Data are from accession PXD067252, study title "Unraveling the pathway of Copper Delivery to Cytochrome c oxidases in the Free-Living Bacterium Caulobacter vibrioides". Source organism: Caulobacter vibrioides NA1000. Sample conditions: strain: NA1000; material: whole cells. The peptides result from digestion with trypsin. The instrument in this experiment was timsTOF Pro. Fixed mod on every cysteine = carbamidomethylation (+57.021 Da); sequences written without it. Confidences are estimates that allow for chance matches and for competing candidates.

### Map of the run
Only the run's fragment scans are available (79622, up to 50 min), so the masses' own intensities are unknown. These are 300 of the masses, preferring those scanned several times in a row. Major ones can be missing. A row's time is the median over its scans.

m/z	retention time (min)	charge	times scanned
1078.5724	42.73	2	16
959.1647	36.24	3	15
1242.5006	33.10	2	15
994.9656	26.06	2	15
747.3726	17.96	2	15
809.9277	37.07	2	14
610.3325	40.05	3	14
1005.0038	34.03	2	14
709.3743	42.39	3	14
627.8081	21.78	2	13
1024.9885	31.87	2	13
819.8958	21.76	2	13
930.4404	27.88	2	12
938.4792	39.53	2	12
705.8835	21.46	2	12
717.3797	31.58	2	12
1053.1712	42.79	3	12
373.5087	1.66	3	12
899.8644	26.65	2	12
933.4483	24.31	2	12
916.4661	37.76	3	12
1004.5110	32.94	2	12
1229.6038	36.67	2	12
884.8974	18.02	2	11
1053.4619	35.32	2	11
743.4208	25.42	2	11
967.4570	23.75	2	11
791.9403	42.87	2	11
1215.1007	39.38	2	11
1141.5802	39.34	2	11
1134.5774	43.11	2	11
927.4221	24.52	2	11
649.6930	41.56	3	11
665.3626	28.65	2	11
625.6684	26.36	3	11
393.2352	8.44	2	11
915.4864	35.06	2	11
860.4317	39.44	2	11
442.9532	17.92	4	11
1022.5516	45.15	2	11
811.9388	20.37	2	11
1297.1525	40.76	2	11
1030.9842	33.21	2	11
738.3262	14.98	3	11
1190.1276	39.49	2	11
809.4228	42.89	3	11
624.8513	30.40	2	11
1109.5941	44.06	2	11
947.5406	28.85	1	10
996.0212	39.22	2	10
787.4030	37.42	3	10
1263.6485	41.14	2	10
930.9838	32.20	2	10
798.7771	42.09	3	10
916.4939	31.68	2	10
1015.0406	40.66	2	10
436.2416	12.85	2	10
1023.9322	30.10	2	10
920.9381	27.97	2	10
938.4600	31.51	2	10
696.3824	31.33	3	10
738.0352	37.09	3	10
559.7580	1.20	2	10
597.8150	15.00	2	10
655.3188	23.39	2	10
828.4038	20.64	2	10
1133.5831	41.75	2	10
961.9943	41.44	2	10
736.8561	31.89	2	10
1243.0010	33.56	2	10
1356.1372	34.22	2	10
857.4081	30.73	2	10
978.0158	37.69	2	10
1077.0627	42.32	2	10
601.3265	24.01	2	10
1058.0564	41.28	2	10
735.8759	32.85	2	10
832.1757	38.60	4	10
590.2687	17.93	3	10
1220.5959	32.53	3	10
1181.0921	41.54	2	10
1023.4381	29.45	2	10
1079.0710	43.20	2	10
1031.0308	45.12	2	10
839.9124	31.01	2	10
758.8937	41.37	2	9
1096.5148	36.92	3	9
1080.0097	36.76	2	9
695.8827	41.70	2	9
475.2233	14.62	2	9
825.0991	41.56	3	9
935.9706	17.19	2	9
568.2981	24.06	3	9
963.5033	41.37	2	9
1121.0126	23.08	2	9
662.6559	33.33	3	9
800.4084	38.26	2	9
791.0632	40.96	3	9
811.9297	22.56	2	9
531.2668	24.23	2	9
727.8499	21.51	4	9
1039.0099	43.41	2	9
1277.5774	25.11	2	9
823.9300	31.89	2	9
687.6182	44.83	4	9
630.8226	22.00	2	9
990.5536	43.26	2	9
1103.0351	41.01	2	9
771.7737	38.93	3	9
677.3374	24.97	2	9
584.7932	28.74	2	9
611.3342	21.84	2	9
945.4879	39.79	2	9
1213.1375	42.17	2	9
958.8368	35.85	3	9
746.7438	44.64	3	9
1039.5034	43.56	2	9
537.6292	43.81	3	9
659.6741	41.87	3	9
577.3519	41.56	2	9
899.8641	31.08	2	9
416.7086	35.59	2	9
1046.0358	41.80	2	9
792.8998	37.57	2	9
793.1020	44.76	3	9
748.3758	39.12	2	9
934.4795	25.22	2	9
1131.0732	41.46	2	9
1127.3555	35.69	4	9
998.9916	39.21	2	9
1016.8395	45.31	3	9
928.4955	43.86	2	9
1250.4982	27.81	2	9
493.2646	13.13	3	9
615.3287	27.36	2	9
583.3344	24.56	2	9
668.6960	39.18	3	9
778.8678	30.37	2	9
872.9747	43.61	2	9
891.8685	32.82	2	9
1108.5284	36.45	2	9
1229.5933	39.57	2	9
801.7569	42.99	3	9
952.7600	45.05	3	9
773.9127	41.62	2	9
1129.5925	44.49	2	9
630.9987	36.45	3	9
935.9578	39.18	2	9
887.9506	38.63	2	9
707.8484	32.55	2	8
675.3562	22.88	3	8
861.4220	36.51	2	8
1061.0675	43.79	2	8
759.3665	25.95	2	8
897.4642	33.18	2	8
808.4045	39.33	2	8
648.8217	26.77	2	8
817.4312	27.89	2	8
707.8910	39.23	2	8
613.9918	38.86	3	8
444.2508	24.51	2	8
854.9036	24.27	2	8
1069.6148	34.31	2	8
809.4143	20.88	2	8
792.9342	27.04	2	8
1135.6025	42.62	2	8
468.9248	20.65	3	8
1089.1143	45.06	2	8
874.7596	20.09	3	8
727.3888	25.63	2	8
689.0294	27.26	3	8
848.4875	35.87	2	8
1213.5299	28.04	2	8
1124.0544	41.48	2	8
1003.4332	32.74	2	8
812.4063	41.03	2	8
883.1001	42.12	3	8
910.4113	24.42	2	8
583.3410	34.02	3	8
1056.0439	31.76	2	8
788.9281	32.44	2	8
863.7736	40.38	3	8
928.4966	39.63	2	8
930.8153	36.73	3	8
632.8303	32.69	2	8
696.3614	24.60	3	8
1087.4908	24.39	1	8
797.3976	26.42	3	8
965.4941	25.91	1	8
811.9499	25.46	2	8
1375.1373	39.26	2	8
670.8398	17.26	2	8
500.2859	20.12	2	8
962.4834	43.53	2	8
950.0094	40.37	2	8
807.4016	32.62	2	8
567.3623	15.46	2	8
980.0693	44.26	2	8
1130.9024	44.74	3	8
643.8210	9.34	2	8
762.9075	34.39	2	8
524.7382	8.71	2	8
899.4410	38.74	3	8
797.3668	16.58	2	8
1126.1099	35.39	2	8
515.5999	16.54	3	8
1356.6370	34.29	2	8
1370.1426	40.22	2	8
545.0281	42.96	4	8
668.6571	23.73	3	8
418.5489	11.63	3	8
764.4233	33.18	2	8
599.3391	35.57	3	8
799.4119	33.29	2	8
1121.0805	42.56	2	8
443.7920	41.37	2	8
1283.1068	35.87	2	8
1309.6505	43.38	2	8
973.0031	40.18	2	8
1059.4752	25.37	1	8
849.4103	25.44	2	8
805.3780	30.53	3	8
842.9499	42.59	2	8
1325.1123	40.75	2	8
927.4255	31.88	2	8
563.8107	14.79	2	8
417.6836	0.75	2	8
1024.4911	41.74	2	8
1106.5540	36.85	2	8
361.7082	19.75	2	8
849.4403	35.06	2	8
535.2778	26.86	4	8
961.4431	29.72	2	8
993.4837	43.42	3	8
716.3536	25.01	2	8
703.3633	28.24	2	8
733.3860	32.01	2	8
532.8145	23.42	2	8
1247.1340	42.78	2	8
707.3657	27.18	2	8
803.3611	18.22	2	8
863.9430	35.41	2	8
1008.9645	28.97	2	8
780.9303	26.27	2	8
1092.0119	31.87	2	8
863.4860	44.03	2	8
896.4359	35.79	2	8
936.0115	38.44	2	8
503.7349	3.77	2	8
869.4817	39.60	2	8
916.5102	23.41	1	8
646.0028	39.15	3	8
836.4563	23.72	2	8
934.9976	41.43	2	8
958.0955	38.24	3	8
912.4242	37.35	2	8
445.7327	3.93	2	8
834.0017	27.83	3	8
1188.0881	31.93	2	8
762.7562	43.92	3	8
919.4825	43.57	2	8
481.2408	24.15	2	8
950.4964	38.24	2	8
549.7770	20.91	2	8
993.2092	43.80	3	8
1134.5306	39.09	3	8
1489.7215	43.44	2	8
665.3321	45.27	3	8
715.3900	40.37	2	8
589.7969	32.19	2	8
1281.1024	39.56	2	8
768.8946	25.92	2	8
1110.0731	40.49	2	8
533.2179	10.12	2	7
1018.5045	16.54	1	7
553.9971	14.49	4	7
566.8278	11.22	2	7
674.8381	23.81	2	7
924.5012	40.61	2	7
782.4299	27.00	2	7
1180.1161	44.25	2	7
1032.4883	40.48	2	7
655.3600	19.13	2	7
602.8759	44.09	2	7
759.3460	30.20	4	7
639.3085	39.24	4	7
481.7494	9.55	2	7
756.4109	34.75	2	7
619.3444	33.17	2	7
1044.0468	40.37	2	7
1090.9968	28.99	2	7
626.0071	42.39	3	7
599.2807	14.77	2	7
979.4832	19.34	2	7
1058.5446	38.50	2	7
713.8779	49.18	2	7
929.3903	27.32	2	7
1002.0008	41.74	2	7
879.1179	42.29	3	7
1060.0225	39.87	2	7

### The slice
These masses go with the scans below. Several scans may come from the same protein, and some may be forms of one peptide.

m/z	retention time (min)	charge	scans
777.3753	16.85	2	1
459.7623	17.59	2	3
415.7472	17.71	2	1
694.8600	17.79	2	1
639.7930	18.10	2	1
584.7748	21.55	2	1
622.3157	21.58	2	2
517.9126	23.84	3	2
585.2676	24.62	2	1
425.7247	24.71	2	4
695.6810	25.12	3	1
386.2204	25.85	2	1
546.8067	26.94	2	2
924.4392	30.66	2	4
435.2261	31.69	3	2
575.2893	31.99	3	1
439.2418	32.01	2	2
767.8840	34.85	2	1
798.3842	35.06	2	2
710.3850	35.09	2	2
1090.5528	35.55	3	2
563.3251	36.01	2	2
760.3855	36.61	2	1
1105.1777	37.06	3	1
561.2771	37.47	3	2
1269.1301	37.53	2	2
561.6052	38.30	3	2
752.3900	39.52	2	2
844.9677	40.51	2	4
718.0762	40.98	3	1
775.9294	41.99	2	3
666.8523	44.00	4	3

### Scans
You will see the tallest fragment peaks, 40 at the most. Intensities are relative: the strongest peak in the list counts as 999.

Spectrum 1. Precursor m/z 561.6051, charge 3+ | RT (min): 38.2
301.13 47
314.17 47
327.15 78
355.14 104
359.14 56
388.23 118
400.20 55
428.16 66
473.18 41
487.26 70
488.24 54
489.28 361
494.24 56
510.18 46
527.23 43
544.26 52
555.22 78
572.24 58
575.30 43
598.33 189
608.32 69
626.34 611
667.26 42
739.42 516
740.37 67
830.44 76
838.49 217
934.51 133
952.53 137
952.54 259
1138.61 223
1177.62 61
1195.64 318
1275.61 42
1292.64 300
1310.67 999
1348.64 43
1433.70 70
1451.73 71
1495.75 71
Suggested sequence: EGWN(deam)GWNVLHTAAAR - 0.98
Protein: NADH-quinone oxidoreductase (nuoG, A0A0H3C8S6)
Explained peaks: b3-H2O = 355.14, y4 = 388.23, int. WNV = 400.20, int. N(deam)GWN = 473.18, y5 = 489.28, y11 2+ = 598.33, y6-H2O = 608.32, y6 = 626.34, y7 = 739.42, y13-NH3 2+ = 740.37, y8 = 838.49, y9-H2O = 934.51, y9 = 952.53, y10 = 1138.61, y11-H2O = 1177.62, y11 = 1195.64, y12-H2O = 1292.64, y12 = 1310.67

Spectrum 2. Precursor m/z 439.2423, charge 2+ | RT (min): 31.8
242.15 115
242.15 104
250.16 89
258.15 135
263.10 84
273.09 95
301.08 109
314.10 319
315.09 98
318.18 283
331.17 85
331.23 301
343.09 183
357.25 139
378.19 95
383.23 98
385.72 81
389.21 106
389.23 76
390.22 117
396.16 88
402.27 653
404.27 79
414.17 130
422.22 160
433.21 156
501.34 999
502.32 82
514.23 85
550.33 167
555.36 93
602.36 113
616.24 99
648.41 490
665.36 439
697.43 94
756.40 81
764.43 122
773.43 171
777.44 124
Suggested sequence: NDFVAALK - 0.99
Protein: NADH-quinone oxidoreductase (nuoG, A0A0H3C8S6)
Explained peaks: int. FVA = 318.18, y3 = 331.23, y4 = 402.27, int. DFVA = 433.21, y5 = 501.34, y6 = 648.41

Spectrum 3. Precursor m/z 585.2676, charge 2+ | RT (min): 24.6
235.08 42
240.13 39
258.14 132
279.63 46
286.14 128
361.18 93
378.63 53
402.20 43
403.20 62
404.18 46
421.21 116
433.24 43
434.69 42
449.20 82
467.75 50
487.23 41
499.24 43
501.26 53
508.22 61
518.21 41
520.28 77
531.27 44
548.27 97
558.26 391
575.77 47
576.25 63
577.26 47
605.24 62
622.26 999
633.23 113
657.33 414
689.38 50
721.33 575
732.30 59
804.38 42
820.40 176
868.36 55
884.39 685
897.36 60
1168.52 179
Suggested sequence: N(deam)GLYVNM(ox)EGR - 0.98
Protein: NADH-quinone oxidoreductase (nuoG, A0A0H3C8S6)
Explained peaks: a3 = 258.14, b3 = 286.14, y3 = 361.18, a4 = 421.21, b4 = 449.20, y8 2+ = 499.24, y4 = 508.22, a5 = 520.28, b5 = 548.27, y5-CH4SO = 558.26, precursor-H2O 2+ = 576.25, y5-NH3 = 605.24, y5 = 622.26, y6-CH4SO = 657.33, y6 = 721.33, y7-CH4SO = 820.40, y7 = 884.39

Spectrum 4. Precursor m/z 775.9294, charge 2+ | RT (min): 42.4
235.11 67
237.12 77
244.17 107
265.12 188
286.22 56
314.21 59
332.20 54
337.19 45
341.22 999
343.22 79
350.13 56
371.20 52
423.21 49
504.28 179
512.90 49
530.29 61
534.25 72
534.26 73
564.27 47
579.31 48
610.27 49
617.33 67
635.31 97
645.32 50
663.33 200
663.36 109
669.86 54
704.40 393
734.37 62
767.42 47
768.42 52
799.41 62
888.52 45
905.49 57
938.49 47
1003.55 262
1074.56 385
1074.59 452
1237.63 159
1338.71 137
Suggested sequence: VLTYADLASLYPPK - 0.99
Protein: Multicopper oxidase PcoA (CCNA_01015, A0A0H3C598)
Explained peaks: y2 = 244.17, int. TY = 265.12, a3 = 286.22, b3 = 314.21, y3 = 341.22, y4 = 504.28, b6-H2O = 645.32, b6 = 663.33, y12 2+ = 669.86, y6 = 704.40, precursor-NH3 2+ = 767.42, y8 = 888.52, y9 = 1003.55, y10 = 1074.59, y11 = 1237.63, y12 = 1338.71

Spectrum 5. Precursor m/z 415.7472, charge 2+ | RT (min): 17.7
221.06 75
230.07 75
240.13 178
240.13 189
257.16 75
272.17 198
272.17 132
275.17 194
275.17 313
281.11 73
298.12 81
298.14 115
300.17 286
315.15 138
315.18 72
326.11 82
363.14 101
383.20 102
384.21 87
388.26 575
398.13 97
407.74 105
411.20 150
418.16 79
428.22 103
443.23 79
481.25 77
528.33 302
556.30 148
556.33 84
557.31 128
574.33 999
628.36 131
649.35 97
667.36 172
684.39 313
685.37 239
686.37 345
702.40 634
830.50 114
Suggested sequence: KQWLAGK - 0.50 or KQWIAGK - 0.50
The sequence fits with Ile and with Leu.
Protein: NADH-quinone oxidoreductase (nuoG, A0A0H3C8S6)
Explained peaks for the first candidate: b2-NH3 = 240.13, b2 = 257.16, int. WL-CO = 272.17, y3 = 275.17, int. WL = 300.17, int. QW = 315.15, y4 = 388.26, b4 = 556.33, y5-NH3 = 557.31, y5 = 574.33, b6-NH3 = 667.36, b6 = 684.39, y6-NH3 = 685.37, y6 = 702.40, precursor = 830.50

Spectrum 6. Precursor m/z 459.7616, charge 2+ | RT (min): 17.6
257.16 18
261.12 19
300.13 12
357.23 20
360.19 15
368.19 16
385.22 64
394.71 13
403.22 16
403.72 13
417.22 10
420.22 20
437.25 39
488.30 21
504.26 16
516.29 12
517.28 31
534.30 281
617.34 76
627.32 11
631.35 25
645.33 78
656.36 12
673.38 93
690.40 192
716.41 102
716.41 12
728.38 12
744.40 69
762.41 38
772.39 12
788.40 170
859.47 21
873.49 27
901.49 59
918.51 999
Suggested sequence: LDRPYVR - 0.99
Protein: NADH-quinone oxidoreductase (nuoG, A0A0H3C8S6)
Explained peaks: y2-NH3 = 257.16, int. PY = 261.12, a3 = 357.23, int. PYV = 360.19, b3-NH3 = 368.19, b3 = 385.22, y6-NH3 2+ = 394.71, y6 2+ = 403.22, int. RPY = 417.22, y3-NH3 = 420.22, y3 = 437.25, y4-H2O = 516.29, y4-NH3 = 517.28, y4 = 534.30, a5 = 617.34, b5-H2O = 627.32, b5 = 645.33, y5-NH3 = 673.38, y5 = 690.40, a6 = 716.41, b6 = 744.40, y6-NH3 = 788.40, precursor = 918.51

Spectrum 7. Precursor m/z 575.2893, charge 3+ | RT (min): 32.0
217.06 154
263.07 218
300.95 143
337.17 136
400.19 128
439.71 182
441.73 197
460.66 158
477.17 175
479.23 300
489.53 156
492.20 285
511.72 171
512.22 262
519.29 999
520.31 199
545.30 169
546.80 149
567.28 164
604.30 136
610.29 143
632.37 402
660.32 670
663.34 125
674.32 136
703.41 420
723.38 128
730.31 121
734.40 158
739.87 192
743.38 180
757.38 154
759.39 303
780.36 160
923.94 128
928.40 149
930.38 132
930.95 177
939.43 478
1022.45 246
Suggested sequence: KTESVDVM(ox)DALGSSIR - 0.90
Protein: NADH-quinone oxidoreductase (nuoG, A0A0H3C8S6)
Explained peaks: y5 = 519.29, b5 = 545.30, y6 = 632.37, b6 = 660.32, y7 = 703.41, b7 = 759.39

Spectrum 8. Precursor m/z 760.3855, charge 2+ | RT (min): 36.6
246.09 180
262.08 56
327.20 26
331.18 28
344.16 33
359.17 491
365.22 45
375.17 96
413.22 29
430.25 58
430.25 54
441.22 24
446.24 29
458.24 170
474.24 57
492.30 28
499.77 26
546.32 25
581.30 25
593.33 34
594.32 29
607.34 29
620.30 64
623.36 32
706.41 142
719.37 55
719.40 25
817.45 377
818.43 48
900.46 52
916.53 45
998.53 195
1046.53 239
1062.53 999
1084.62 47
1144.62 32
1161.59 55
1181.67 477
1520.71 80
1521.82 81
Suggested sequence: MNLVPM(ox)VVEQTSR - 0.99
Protein: ATP-dependent Clp protease proteolytic subunit (clpP, B8GX16)
Explained peaks: b2 = 246.09, a3 = 331.18, b3 = 359.17, a4 = 430.25, b4 = 458.24, y10 2+ = 581.30, y5 = 620.30, y6 = 719.37, y7 = 818.43, b8 = 900.46, y9-CH4SO = 998.53, y9 = 1062.53, y10 = 1161.59

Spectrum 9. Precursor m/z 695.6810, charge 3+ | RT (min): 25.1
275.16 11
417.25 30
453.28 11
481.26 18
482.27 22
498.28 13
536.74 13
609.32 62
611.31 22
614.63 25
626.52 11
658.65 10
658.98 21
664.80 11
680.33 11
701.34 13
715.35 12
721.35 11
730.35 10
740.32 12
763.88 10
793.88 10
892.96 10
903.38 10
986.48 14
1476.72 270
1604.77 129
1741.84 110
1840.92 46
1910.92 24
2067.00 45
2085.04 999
Suggested sequence: IMVHQPSGGFRGQASDIER - 0.90
Protein: ATP-dependent Clp protease proteolytic subunit (clpP, B8GX16)
Explained peaks: y3 = 417.25, b4 = 481.26, b5 = 609.32, y14-NH3 2+ = 730.35, y15-H2O 2+ = 793.88, y18 2+ = 986.48, y14 = 1476.72, y15 = 1604.77, y16 = 1741.84, y17 = 1840.92, b18 = 1910.92, precursor = 2085.04

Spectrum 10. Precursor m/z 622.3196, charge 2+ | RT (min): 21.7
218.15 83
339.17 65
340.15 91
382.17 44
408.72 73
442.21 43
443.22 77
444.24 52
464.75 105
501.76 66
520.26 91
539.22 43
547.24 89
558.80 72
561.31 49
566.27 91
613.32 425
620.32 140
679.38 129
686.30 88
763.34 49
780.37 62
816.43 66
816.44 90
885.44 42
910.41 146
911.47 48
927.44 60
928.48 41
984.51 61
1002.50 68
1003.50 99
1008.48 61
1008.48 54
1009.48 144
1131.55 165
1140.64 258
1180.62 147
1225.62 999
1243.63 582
Suggested sequence: QIDAHNTFVAK - 0.90
Protein: Flagellin FljJ (fljJ, P02969)
Explained peaks: y2 = 218.15, b3-H2O = 339.17, b3-NH3 = 340.15, b7-NH3 2+ = 382.17, y7 2+ = 408.72, y8 2+ = 444.24, y9 2+ = 501.76, precursor-H2O 2+ = 613.32, y6 = 679.38, b7-NH3 = 763.34, b7 = 780.37, y7 = 816.43, b8-NH3 = 910.41, b8 = 927.44, y9-H2O = 984.51, y9 = 1002.50, b9-H2O = 1008.48, b9-NH3 = 1009.48

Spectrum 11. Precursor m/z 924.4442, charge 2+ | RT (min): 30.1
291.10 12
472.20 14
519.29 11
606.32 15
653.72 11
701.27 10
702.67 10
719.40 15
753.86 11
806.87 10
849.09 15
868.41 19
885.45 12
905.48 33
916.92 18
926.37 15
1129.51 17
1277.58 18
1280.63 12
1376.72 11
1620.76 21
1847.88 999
Suggested sequence: INDEVNEEWISDKTR - 0.90
Protein: NADH-quinone oxidoreductase (nuoG, A0A0H3C8S6)
Explained peaks: b4 = 472.20, y4 = 519.29, y5 = 606.32, y6 = 719.40, y7 = 905.48, b8-NH3 = 926.37, y13 = 1620.76, precursor = 1847.88

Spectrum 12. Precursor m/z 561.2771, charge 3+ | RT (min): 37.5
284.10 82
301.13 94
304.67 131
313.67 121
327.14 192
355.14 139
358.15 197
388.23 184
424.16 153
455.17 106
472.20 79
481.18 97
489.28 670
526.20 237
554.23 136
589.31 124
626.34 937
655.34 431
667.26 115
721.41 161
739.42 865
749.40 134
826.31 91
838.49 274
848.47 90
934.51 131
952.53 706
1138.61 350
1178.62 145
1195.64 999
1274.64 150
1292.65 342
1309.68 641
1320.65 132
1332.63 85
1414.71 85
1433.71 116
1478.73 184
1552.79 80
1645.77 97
Relative to scan 1, the neutral mass is about 0.98 Da lighter. Shared peaks include scan 1's y4, y5, y6, y7, y8, y9, y10 and y11. Moved by the same mass: that scan's y12 to 1309.68.
Suggested sequence: EGWNGWNVLHTAAAR - 0.99
Protein: NADH-quinone oxidoreductase (nuoG, A0A0H3C8S6)
Explained peaks: y6-H2O 2+ = 304.67, y6 2+ = 313.67, b3-H2O = 355.14, int. GWN = 358.15, y4 = 388.23, int. NGWN = 472.20, y5 = 489.28, b5-H2O = 526.20, y11-H2O 2+ = 589.31, y6 = 626.34, y12 2+ = 655.34, y7-H2O = 721.41, y7 = 739.42, y8 = 838.49, y9 = 952.53, y10 = 1138.61, y11 = 1195.64, y12-NH3 = 1292.65, y12 = 1309.68, y13-NH3 = 1478.73, y14 = 1552.79

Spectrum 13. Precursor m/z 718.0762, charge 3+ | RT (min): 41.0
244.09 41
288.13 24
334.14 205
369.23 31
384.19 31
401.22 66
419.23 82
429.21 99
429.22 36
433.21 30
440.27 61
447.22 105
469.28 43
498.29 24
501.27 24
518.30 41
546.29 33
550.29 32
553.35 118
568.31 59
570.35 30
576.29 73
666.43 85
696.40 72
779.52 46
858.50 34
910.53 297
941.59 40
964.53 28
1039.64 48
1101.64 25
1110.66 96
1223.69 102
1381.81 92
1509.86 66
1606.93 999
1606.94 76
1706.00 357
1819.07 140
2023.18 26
Suggested sequence: EGFIVPQSALAKPEVLQGLR - 0.90
Protein: Uncharacterized protein (CCNA_00551, A0A0H3C734)
Explained peaks: b3 = 334.14, int. PQSA = 384.19, a4 = 419.23, b4-H2O = 429.21, b4 = 447.22, a5 = 518.30, b5 = 546.29, int. PQSALA = 568.31, y9 = 1039.64, y10 = 1110.66, b12-H2O = 1223.69, y13 = 1381.81, y14 = 1509.86, y15 = 1606.93, y16 = 1706.00, y17 = 1819.07, y19 = 2023.18

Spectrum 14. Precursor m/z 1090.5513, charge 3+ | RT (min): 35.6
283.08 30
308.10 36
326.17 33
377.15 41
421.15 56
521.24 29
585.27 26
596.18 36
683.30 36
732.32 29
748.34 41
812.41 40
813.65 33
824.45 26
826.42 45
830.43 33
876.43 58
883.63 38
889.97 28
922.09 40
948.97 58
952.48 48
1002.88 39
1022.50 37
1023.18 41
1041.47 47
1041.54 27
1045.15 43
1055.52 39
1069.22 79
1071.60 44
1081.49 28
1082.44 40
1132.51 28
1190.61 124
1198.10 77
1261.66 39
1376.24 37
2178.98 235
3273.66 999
Suggested sequence: M(ox)CLVEVKPGPPKPQASCALPAAEGQEIFTK - 0.60
Protein: NADH-quinone oxidoreductase (nuoG, A0A0H3C8S6), if the peptide is right
Explained peaks: b3 = 421.15, b5-CH4SO = 585.27, b6 = 748.34, b7 = 876.43, y9 = 1022.50, y29 3+ = 1041.54, precursor-CH4SO 3+ = 1069.22, y11 = 1190.61, y24 2+ = 1261.66

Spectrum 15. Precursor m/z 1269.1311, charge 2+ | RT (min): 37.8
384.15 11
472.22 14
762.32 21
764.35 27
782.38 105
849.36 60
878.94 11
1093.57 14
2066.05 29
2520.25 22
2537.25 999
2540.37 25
Suggested sequence: AQSNAPNVPLTPGVQTISPM(ox)PMDR - 0.30 or AQSNAPNVPLTPGVQTISPMPM(ox)DR - 0.30
The fragments leave the site open.
Protein: Multicopper oxidase PcoA (CCNA_01015, A0A0H3C598), if the peptide is right
Explained peaks for the first candidate: b4-NH3 = 384.15, b5 = 472.22, y6 = 762.32, b8 = 782.38, y7 = 849.36, b11 = 1093.57, y19 = 2066.05, precursor = 2537.25

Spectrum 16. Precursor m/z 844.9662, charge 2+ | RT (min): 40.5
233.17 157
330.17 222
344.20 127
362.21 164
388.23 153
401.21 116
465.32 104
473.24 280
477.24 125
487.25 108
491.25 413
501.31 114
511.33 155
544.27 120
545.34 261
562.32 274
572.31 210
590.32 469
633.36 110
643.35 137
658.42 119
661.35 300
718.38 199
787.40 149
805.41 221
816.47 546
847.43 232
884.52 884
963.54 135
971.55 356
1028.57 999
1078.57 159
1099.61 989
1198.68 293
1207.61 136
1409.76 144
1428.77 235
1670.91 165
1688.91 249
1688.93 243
Suggested sequence: FITEVAGSPEIGLISR - 0.99
Protein: NADH-quinone oxidoreductase (nuoG, A0A0H3C8S6)
Explained peaks: a2 = 233.17, int. TEV = 330.17, b3-H2O = 344.20, b3 = 362.21, int. TEVA = 401.21, b4-H2O = 473.24, b4 = 491.25, y5 = 545.34, a5 = 562.32, b5-H2O = 572.31, b5 = 590.32, a6 = 633.36, b6-H2O = 643.35, y6 = 658.42, b6 = 661.35, b7 = 718.38, b8-H2O = 787.40, b8 = 805.41, y8 = 884.52, y9 = 971.55, y10 = 1028.57, y11 = 1099.61, y12 = 1198.68, b14-H2O = 1409.76, y14 = 1428.77, precursor = 1688.93

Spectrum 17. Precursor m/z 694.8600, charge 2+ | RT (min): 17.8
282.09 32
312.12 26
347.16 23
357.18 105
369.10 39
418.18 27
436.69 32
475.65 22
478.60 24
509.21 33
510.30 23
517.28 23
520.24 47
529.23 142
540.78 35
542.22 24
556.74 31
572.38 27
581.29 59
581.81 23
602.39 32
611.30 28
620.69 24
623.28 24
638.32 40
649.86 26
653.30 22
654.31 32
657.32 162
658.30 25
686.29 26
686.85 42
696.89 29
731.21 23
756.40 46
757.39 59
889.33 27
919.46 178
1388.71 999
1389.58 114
Suggested sequence: LNEIYVKHCGR - 0.99
Protein: ATP-dependent Clp protease proteolytic subunit (clpP, B8GX16)
Explained peaks: b3 = 357.18, int. NEIY = 520.24, y4 = 529.23, y9 2+ = 581.29, y10 2+ = 638.32, y5 = 657.32, y6 = 756.40, y7 = 919.46, precursor = 1388.71

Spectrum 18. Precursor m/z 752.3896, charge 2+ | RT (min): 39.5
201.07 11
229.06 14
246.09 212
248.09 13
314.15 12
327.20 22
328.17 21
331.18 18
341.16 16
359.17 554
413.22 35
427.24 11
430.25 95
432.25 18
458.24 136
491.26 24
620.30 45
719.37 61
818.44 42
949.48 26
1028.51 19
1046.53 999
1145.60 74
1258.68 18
Against scan 8, this peptide measures about 15.99 Da lighter. The peaks in common include that scan's b2, b3, b4, y5, y6 and y7. Moved by the same mass: that scan's y9 to 1046.53, y10 to 1145.60.
Suggested sequence: MNLVPMVVEQTSR - 0.99
Protein: ATP-dependent Clp protease proteolytic subunit (clpP, B8GX16)
Explained peaks: b2-NH3 = 229.06, b2 = 246.09, int. NLV = 327.20, int. VPM = 328.17, a3 = 331.18, b3-H2O = 341.16, b3 = 359.17, int. VPMV = 427.24, a4 = 430.25, b4 = 458.24, y4 = 491.26, y5 = 620.30, y6 = 719.37, y7 = 818.44, y8 = 949.48, y9-H2O = 1028.51, y9 = 1046.53, y10 = 1145.60, y11 = 1258.68

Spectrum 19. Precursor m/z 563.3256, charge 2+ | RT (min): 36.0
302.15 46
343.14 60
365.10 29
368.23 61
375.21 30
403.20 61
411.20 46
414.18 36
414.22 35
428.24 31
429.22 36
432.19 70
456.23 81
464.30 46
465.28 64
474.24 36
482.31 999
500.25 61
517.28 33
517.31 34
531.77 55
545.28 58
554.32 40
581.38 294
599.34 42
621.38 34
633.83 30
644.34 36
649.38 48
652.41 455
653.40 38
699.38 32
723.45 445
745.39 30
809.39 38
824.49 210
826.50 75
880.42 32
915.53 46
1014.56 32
Suggested sequence: LGMTAAVPPLR - 0.99
Protein: Multicopper oxidase PcoA (CCNA_01015, A0A0H3C598)
Explained peaks: b3 = 302.15, y3-NH3 = 368.23, a4 = 375.21, b4 = 403.20, b5-H2O = 456.23, y4-H2O = 464.30, y4-NH3 = 465.28, b5 = 474.24, y4 = 482.31, a6 = 517.28, b6 = 545.28, precursor-H2O 2+ = 554.32, y5 = 581.38, b7 = 644.34, y6 = 652.41, y7 = 723.45, y8 = 824.49

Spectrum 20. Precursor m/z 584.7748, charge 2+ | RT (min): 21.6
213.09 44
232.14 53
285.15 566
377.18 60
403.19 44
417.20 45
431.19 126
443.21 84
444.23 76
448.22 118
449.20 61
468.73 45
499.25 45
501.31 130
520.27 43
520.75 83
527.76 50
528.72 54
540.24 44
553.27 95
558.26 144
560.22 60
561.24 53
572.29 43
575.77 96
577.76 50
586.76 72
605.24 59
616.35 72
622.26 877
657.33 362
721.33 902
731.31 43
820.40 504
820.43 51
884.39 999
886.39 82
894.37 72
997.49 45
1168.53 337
Against scan 3, this peptide measures about 0.99 Da lighter. Recurring here: scan 3's y5, y6, y7 and y8 2+. Shifted by that mass: that scan's b3 to 285.15, b4 to 448.22.
Suggested sequence: NGLYVNM(ox)EGR - 0.99
Protein: NADH-quinone oxidoreductase (nuoG, A0A0H3C8S6)
Explained peaks: y2 = 232.14, b3 = 285.15, int. YVN = 377.18, b4-NH3 = 431.19, b4 = 448.22, y8 2+ = 499.25, y9 2+ = 527.76, y5-CH4SO = 558.26, precursor-H2O 2+ = 575.77, y5-NH3 = 605.24, y5 = 622.26, y6-CH4SO = 657.33, y6 = 721.33, y7-CH4SO = 820.40, y7 = 884.39, y8 = 997.49

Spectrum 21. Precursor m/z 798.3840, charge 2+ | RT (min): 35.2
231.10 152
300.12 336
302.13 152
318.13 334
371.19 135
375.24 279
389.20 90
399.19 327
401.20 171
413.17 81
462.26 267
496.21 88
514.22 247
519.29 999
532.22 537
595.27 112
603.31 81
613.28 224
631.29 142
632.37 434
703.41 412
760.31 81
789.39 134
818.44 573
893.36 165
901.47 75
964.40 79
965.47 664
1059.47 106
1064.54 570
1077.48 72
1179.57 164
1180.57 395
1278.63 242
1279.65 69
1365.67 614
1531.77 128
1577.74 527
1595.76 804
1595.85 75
Against scan 7, this peptide measures about 128.09 Da lighter. Shared peaks include that scan's y5, y6 and y7. Shifted by that mass: scan 7's b6 to 532.22 (b5 here), b7 to 631.29 (b6 here).
Suggested sequence: TESVDVM(ox)DALGSSIR - 0.99
Protein: NADH-quinone oxidoreductase (nuoG, A0A0H3C8S6)
Explained peaks: b2 = 231.10, b3-H2O = 300.12, int. SVD = 302.13, b3 = 318.13, y3 = 375.24, b4-H2O = 399.19, y4 = 462.26, b5-H2O = 514.22, y5 = 519.29, b5 = 532.22, b6-H2O = 613.28, b6 = 631.29, y6 = 632.37, y7 = 703.41, b7-H2O = 760.31, precursor-H2O 2+ = 789.39, y8 = 818.44, b8 = 893.36, y9-CH4SO = 901.47, b9 = 964.40, y9 = 965.47, b10-H2O = 1059.47, y10 = 1064.54, b10 = 1077.48, y11 = 1179.57, y12 = 1278.63, y13 = 1365.67, precursor = 1595.76

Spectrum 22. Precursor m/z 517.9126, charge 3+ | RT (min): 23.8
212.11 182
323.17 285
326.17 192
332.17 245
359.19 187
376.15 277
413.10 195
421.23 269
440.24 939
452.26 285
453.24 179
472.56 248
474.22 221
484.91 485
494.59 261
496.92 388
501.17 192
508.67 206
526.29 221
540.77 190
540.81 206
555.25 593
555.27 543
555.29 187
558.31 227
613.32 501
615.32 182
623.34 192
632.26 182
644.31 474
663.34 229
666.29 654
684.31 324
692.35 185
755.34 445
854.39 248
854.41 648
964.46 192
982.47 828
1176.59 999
Suggested sequence: M(ox)VEPPQGLEDAGHR - 0.99
Protein: Multicopper oxidase PcoA (CCNA_01015, A0A0H3C598)
Explained peaks: b3 = 376.15, y4 = 440.24, y12-H2O 2+ = 644.31, y6 = 684.31, b7 = 755.34, y8 = 854.41, y9-H2O = 964.46, y9 = 982.47, y11 = 1176.59

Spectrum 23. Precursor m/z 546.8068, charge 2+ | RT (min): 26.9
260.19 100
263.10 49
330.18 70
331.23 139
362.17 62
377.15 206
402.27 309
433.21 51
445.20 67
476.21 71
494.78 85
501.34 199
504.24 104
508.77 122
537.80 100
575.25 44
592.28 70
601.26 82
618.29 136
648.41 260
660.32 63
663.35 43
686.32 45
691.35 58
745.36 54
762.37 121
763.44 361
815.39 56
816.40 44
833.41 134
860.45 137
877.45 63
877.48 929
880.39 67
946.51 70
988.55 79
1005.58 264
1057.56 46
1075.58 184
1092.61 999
Against scan 2, the neutral mass is about 215.13 Da heavier. Recurring here: that scan's y3, y4, y5 and y6.
Suggested sequence: SKNDFVAALK - 0.99
Protein: NADH-quinone oxidoreductase (nuoG, A0A0H3C8S6)
Explained peaks: y2 = 260.19, int. DF = 263.10, b3 = 330.18, y3 = 331.23, int. DFV = 362.17, int. NDF = 377.15, y4 = 402.27, int. DFVA = 433.21, b4 = 445.20, int. NDFV = 476.21, y9-NH3 2+ = 494.78, y5 = 501.34, precursor-H2O 2+ = 537.80, b5-NH3 = 575.25, b5 = 592.28, y6 = 648.41, a6 = 663.35, b6 = 691.35, b7-NH3 = 745.36, b7 = 762.37, y7 = 763.44, b8-NH3 = 816.40, b8 = 833.41, y8-NH3 = 860.45, y8 = 877.48, b9 = 946.51, y9-NH3 = 988.55, y9 = 1005.58, precursor = 1092.61

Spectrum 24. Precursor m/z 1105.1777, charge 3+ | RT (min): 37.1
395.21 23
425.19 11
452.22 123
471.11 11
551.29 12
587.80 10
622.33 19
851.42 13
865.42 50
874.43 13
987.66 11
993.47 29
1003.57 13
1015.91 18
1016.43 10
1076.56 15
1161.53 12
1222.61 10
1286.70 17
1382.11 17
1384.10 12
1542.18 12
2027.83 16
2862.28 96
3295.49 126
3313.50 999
Suggested sequence: LLINHPLDCPICDQGGECDLQDQAVGYGR - 0.90
Protein: NADH-quinone oxidoreductase (nuoG, A0A0H3C8S6)
Explained peaks: y3 = 395.21, y4 = 452.22, y5 = 551.29, y6 = 622.33, y8 = 865.42, y9 = 993.47, b9 = 1076.56, b11 = 1286.70, b24 2+ = 1382.11, y18 = 2027.83, b25 = 2862.28, precursor = 3313.50

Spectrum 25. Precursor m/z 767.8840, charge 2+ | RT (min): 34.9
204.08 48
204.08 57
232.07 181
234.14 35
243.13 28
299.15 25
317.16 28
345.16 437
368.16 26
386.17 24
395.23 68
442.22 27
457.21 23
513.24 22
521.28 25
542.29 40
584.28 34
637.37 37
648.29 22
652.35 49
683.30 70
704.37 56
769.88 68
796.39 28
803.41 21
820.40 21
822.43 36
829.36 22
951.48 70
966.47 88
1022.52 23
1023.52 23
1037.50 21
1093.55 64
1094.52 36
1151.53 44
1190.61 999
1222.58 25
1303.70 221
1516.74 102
Suggested sequence: CALPAAEGQEIFTK - 0.99
Protein: NADH-quinone oxidoreductase (nuoG, A0A0H3C8S6)
Explained peaks: a2 = 204.08, b2 = 232.07, int. EI = 243.13, a3 = 317.16, b3 = 345.16, int. AEGQ = 386.17, y3 = 395.23, b4 = 442.22, b5 = 513.24, b6 = 584.28, y5 = 637.37, y12 2+ = 652.35, y7 = 822.43, y8 = 951.48, y9 = 1022.52, y9 M+1 = 1023.52, y10 = 1093.55, y11 = 1190.61, y12 = 1303.70

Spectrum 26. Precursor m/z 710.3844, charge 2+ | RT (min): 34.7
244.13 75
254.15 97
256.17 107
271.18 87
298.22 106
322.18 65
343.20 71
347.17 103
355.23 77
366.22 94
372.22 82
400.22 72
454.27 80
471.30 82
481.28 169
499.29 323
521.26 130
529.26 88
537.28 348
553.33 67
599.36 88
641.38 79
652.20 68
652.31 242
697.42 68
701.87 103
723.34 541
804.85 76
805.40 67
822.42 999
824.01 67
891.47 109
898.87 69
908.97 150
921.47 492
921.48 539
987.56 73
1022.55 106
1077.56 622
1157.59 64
Suggested sequence: ATAVGVVVADQSFR - 0.99
Protein: Uncharacterized protein (CCNA_02377, A0A0H3CAB0)
Explained peaks: b3 = 244.13, int. VGV = 256.17, y2 = 322.18, b4 = 343.20, b5 = 400.22, b6-H2O = 481.28, b6 = 499.29, y4 = 537.28, y5 = 652.31, b8 = 697.42, precursor-NH3 2+ = 701.87, y6 = 723.34, y7 = 822.42, y8 = 921.48, y10 = 1077.56

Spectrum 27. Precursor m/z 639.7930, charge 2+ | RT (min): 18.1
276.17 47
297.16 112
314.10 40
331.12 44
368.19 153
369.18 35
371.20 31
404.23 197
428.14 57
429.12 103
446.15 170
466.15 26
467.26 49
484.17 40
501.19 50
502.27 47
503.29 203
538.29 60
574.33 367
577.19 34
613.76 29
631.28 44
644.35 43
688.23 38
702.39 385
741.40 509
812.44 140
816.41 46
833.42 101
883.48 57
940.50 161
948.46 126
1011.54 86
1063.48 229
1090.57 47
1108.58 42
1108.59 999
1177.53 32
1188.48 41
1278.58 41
Suggested sequence: TNDDMQAVQTR - 0.99
Protein: Flagellin FljJ (fljJ, P02969)
Explained peaks: y2 = 276.17, b3-NH3 = 314.10, b3 = 331.12, y3 = 404.23, b4-H2O = 428.14, b4-NH3 = 429.12, b4 = 446.15, y4 = 503.29, y5 = 574.33, b5 = 577.19, precursor-NH3 2+ = 631.28, b6-NH3 = 688.23, y6 = 702.39, y7-NH3 = 816.41, y7 = 833.42, y8 = 948.46, y9 = 1063.48, y10 = 1177.53, precursor = 1278.58
Likely co-fragmented peptide: AVPAGAAPAAQAQR [z=2] - b6 = 467.26, y4 = 502.27, y6 = 644.35, y7 = 741.40, y8 = 812.44, y9 = 883.48, y10 = 940.50, y11 = 1011.54, y12 = 1108.59

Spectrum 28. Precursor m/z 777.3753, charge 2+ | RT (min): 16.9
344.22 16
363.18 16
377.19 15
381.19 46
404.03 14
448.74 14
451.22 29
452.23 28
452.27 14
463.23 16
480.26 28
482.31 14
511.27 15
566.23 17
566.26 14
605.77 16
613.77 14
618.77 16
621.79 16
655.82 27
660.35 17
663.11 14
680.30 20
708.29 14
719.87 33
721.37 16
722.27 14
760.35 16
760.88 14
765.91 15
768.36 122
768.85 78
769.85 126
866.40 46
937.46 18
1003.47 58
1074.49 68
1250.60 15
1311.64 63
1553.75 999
Suggested sequence: DKHVAHSVNDFER - 0.99
Protein: Uncharacterized protein (CCNA_02377, A0A0H3CAB0)
Explained peaks: b3-H2O = 363.18, b3 = 381.19, y3 = 451.22, a4 = 452.27, b4-NH3 = 463.23, b4 = 480.26, y4 = 566.26, y11 2+ = 655.82, y5 = 680.30, y12 2+ = 719.87, precursor-H2O 2+ = 768.36, precursor-NH3 2+ = 768.85, y7 = 866.40, y8 = 1003.47, y9 = 1074.49, b11 = 1250.60, precursor = 1553.75

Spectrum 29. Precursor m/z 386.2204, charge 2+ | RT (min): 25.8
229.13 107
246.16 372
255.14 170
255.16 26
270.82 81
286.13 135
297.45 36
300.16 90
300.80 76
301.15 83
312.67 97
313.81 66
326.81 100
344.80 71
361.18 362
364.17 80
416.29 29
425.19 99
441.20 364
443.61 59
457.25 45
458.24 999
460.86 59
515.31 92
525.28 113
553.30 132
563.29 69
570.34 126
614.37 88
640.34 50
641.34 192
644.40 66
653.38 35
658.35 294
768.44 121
Suggested sequence: ISLPN(deam)AR - 0.98
Protein: ATP-dependent Clp protease proteolytic subunit (clpP, B8GX16)
Explained peaks: y2-NH3 = 229.13, y2 = 246.16, y3 = 361.18, y4-NH3 = 441.20, y4 = 458.24, y6-H2O = 640.34, y6 = 658.35

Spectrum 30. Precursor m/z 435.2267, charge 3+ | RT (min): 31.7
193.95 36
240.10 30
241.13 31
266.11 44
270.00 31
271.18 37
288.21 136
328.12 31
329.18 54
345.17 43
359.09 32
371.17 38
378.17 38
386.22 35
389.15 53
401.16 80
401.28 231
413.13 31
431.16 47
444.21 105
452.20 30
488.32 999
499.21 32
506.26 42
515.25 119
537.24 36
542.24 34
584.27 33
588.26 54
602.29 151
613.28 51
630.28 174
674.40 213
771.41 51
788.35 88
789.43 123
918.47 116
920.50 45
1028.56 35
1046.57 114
Suggested sequence: GEAKEDWSILR - 0.99
Protein: NADH-quinone oxidoreductase (nuoG, A0A0H3C8S6)
Explained peaks: b3-H2O = 240.10, y2-NH3 = 271.18, y2 = 288.21, y6-H2O 2+ = 386.22, int. DWS = 389.15, y3 = 401.28, int. EDW = 431.16, int. AKED = 444.21, b8 2+ = 452.20, y4 = 488.32, b5 = 515.25, b6 = 630.28, y5 = 674.40, y6-H2O = 771.41, y6 = 789.43, y7 = 918.47, y8-H2O = 1028.56, y8 = 1046.57

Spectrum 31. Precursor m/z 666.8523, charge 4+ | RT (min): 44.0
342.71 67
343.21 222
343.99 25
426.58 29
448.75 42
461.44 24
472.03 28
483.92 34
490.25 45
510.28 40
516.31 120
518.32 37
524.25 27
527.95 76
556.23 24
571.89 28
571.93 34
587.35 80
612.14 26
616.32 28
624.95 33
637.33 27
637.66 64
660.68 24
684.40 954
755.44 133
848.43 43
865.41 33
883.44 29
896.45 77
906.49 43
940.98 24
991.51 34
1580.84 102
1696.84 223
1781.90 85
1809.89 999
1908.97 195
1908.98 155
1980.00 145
Suggested sequence: unidentified

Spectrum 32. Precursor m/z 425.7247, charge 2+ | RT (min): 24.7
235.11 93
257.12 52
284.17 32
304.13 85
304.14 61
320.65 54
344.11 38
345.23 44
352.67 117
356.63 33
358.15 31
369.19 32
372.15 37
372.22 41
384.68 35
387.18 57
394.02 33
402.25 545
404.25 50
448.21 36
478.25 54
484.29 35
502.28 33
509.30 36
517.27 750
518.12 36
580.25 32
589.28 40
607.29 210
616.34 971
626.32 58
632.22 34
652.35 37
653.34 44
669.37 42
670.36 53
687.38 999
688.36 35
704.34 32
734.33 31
Suggested sequence: YAVDGLGR - 0.99
Protein: NADH-quinone oxidoreductase (nuoG, A0A0H3C8S6)
Explained peaks: b2 = 235.11, y3 = 345.23, y4 = 402.25, y5 = 517.27, y6 = 616.34, y7-H2O = 669.37, y7-NH3 = 670.36, y7 = 687.38

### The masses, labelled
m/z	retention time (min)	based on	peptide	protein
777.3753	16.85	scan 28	DKHVAHSVNDFER	Uncharacterized protein (A0A0H3CAB0)
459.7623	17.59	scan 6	LDRPYVR	nuoG
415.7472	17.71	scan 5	KQWLAGK (I or L uncertain)	nuoG
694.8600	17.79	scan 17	LNEIYVKHCGR	clpP
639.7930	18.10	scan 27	TNDDMQAVQTR	fljJ
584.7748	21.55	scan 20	NGLYVNM(ox)EGR	nuoG
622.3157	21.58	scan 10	QIDAHNTFVAK	fljJ
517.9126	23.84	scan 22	M(ox)VEPPQGLEDAGHR	Multicopper oxidase PcoA (A0A0H3C598)
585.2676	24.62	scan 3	N(deam)GLYVNM(ox)EGR	nuoG
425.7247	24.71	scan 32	YAVDGLGR	nuoG
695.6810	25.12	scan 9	IMVHQPSGGFRGQASDIER	clpP
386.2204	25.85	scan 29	ISLPN(deam)AR	clpP
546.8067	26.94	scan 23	SKNDFVAALK	nuoG
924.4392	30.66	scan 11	INDEVNEEWISDKTR	nuoG
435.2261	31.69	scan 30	GEAKEDWSILR	nuoG
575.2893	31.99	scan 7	KTESVDVM(ox)DALGSSIR	nuoG
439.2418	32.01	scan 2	NDFVAALK	nuoG
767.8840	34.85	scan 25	CALPAAEGQEIFTK	nuoG
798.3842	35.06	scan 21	TESVDVM(ox)DALGSSIR	nuoG
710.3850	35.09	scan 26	ATAVGVVVADQSFR	Uncharacterized protein (A0A0H3CAB0)
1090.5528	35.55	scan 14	M(ox)CLVEVKPGPPKPQASCALPAAEGQEIFTK (uncertain)	nuoG, if the peptide is right
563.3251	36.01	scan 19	LGMTAAVPPLR	Multicopper oxidase PcoA (A0A0H3C598)
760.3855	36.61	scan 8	MNLVPM(ox)VVEQTSR	clpP
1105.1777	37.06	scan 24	LLINHPLDCPICDQGGECDLQDQAVGYGR	nuoG
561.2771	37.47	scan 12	EGWNGWNVLHTAAAR	nuoG
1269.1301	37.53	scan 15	AQSNAPNVPLTPGVQTISPM(ox)PMDR (only a guess)	Multicopper oxidase PcoA (A0A0H3C598), if the peptide is right
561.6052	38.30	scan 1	EGWN(deam)GWNVLHTAAAR	nuoG
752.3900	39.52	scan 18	MNLVPMVVEQTSR	clpP
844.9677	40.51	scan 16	FITEVAGSPEIGLISR	nuoG
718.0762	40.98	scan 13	EGFIVPQSALAKPEVLQGLR	Uncharacterized protein (A0A0H3C734)
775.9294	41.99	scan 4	VLTYADLASLYPPK	Multicopper oxidase PcoA (A0A0H3C598)
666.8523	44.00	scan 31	unknown	-

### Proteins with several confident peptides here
- Scans 1, 2, 3, 5, 6, 7, 11, 12, 16, 20, 21, 23, 24, 25, 30 and 32: 14 peptides of NADH-quinone oxidoreductase (nuoG, A0A0H3C8S6). These scans cover residues 63-76, 91-119, 156-171, 218-233, 248-270, 273-279, 388-394, 426-435, 473-487, 560-569 and 581-591 of its 686 residues. Scan 14 may belong here too.
- Scans 4, 19 and 22: 3 peptides of Multicopper oxidase PcoA (CCNA_01015, A0A0H3C598). These scans cover residues 342-352 and 406-433 of its 561 residues. Scan 15 may belong here too.
- Scans 8, 9, 17, 18 and 29: 4 peptides of ATP-dependent Clp protease proteolytic subunit (clpP, B8GX16). These scans cover residues 9-21, 121-146 and 158-168 of its 209 residues.
- Scans 10 and 27: 2 peptides of Flagellin FljJ (fljJ, P02969). These scans cover residues 21-31 and 211-221 of its 276 residues.
- Scans 26 and 28: 2 peptides of Uncharacterized protein (CCNA_02377, A0A0H3CAB0). These scans cover residues 132-158 of its 240 residues.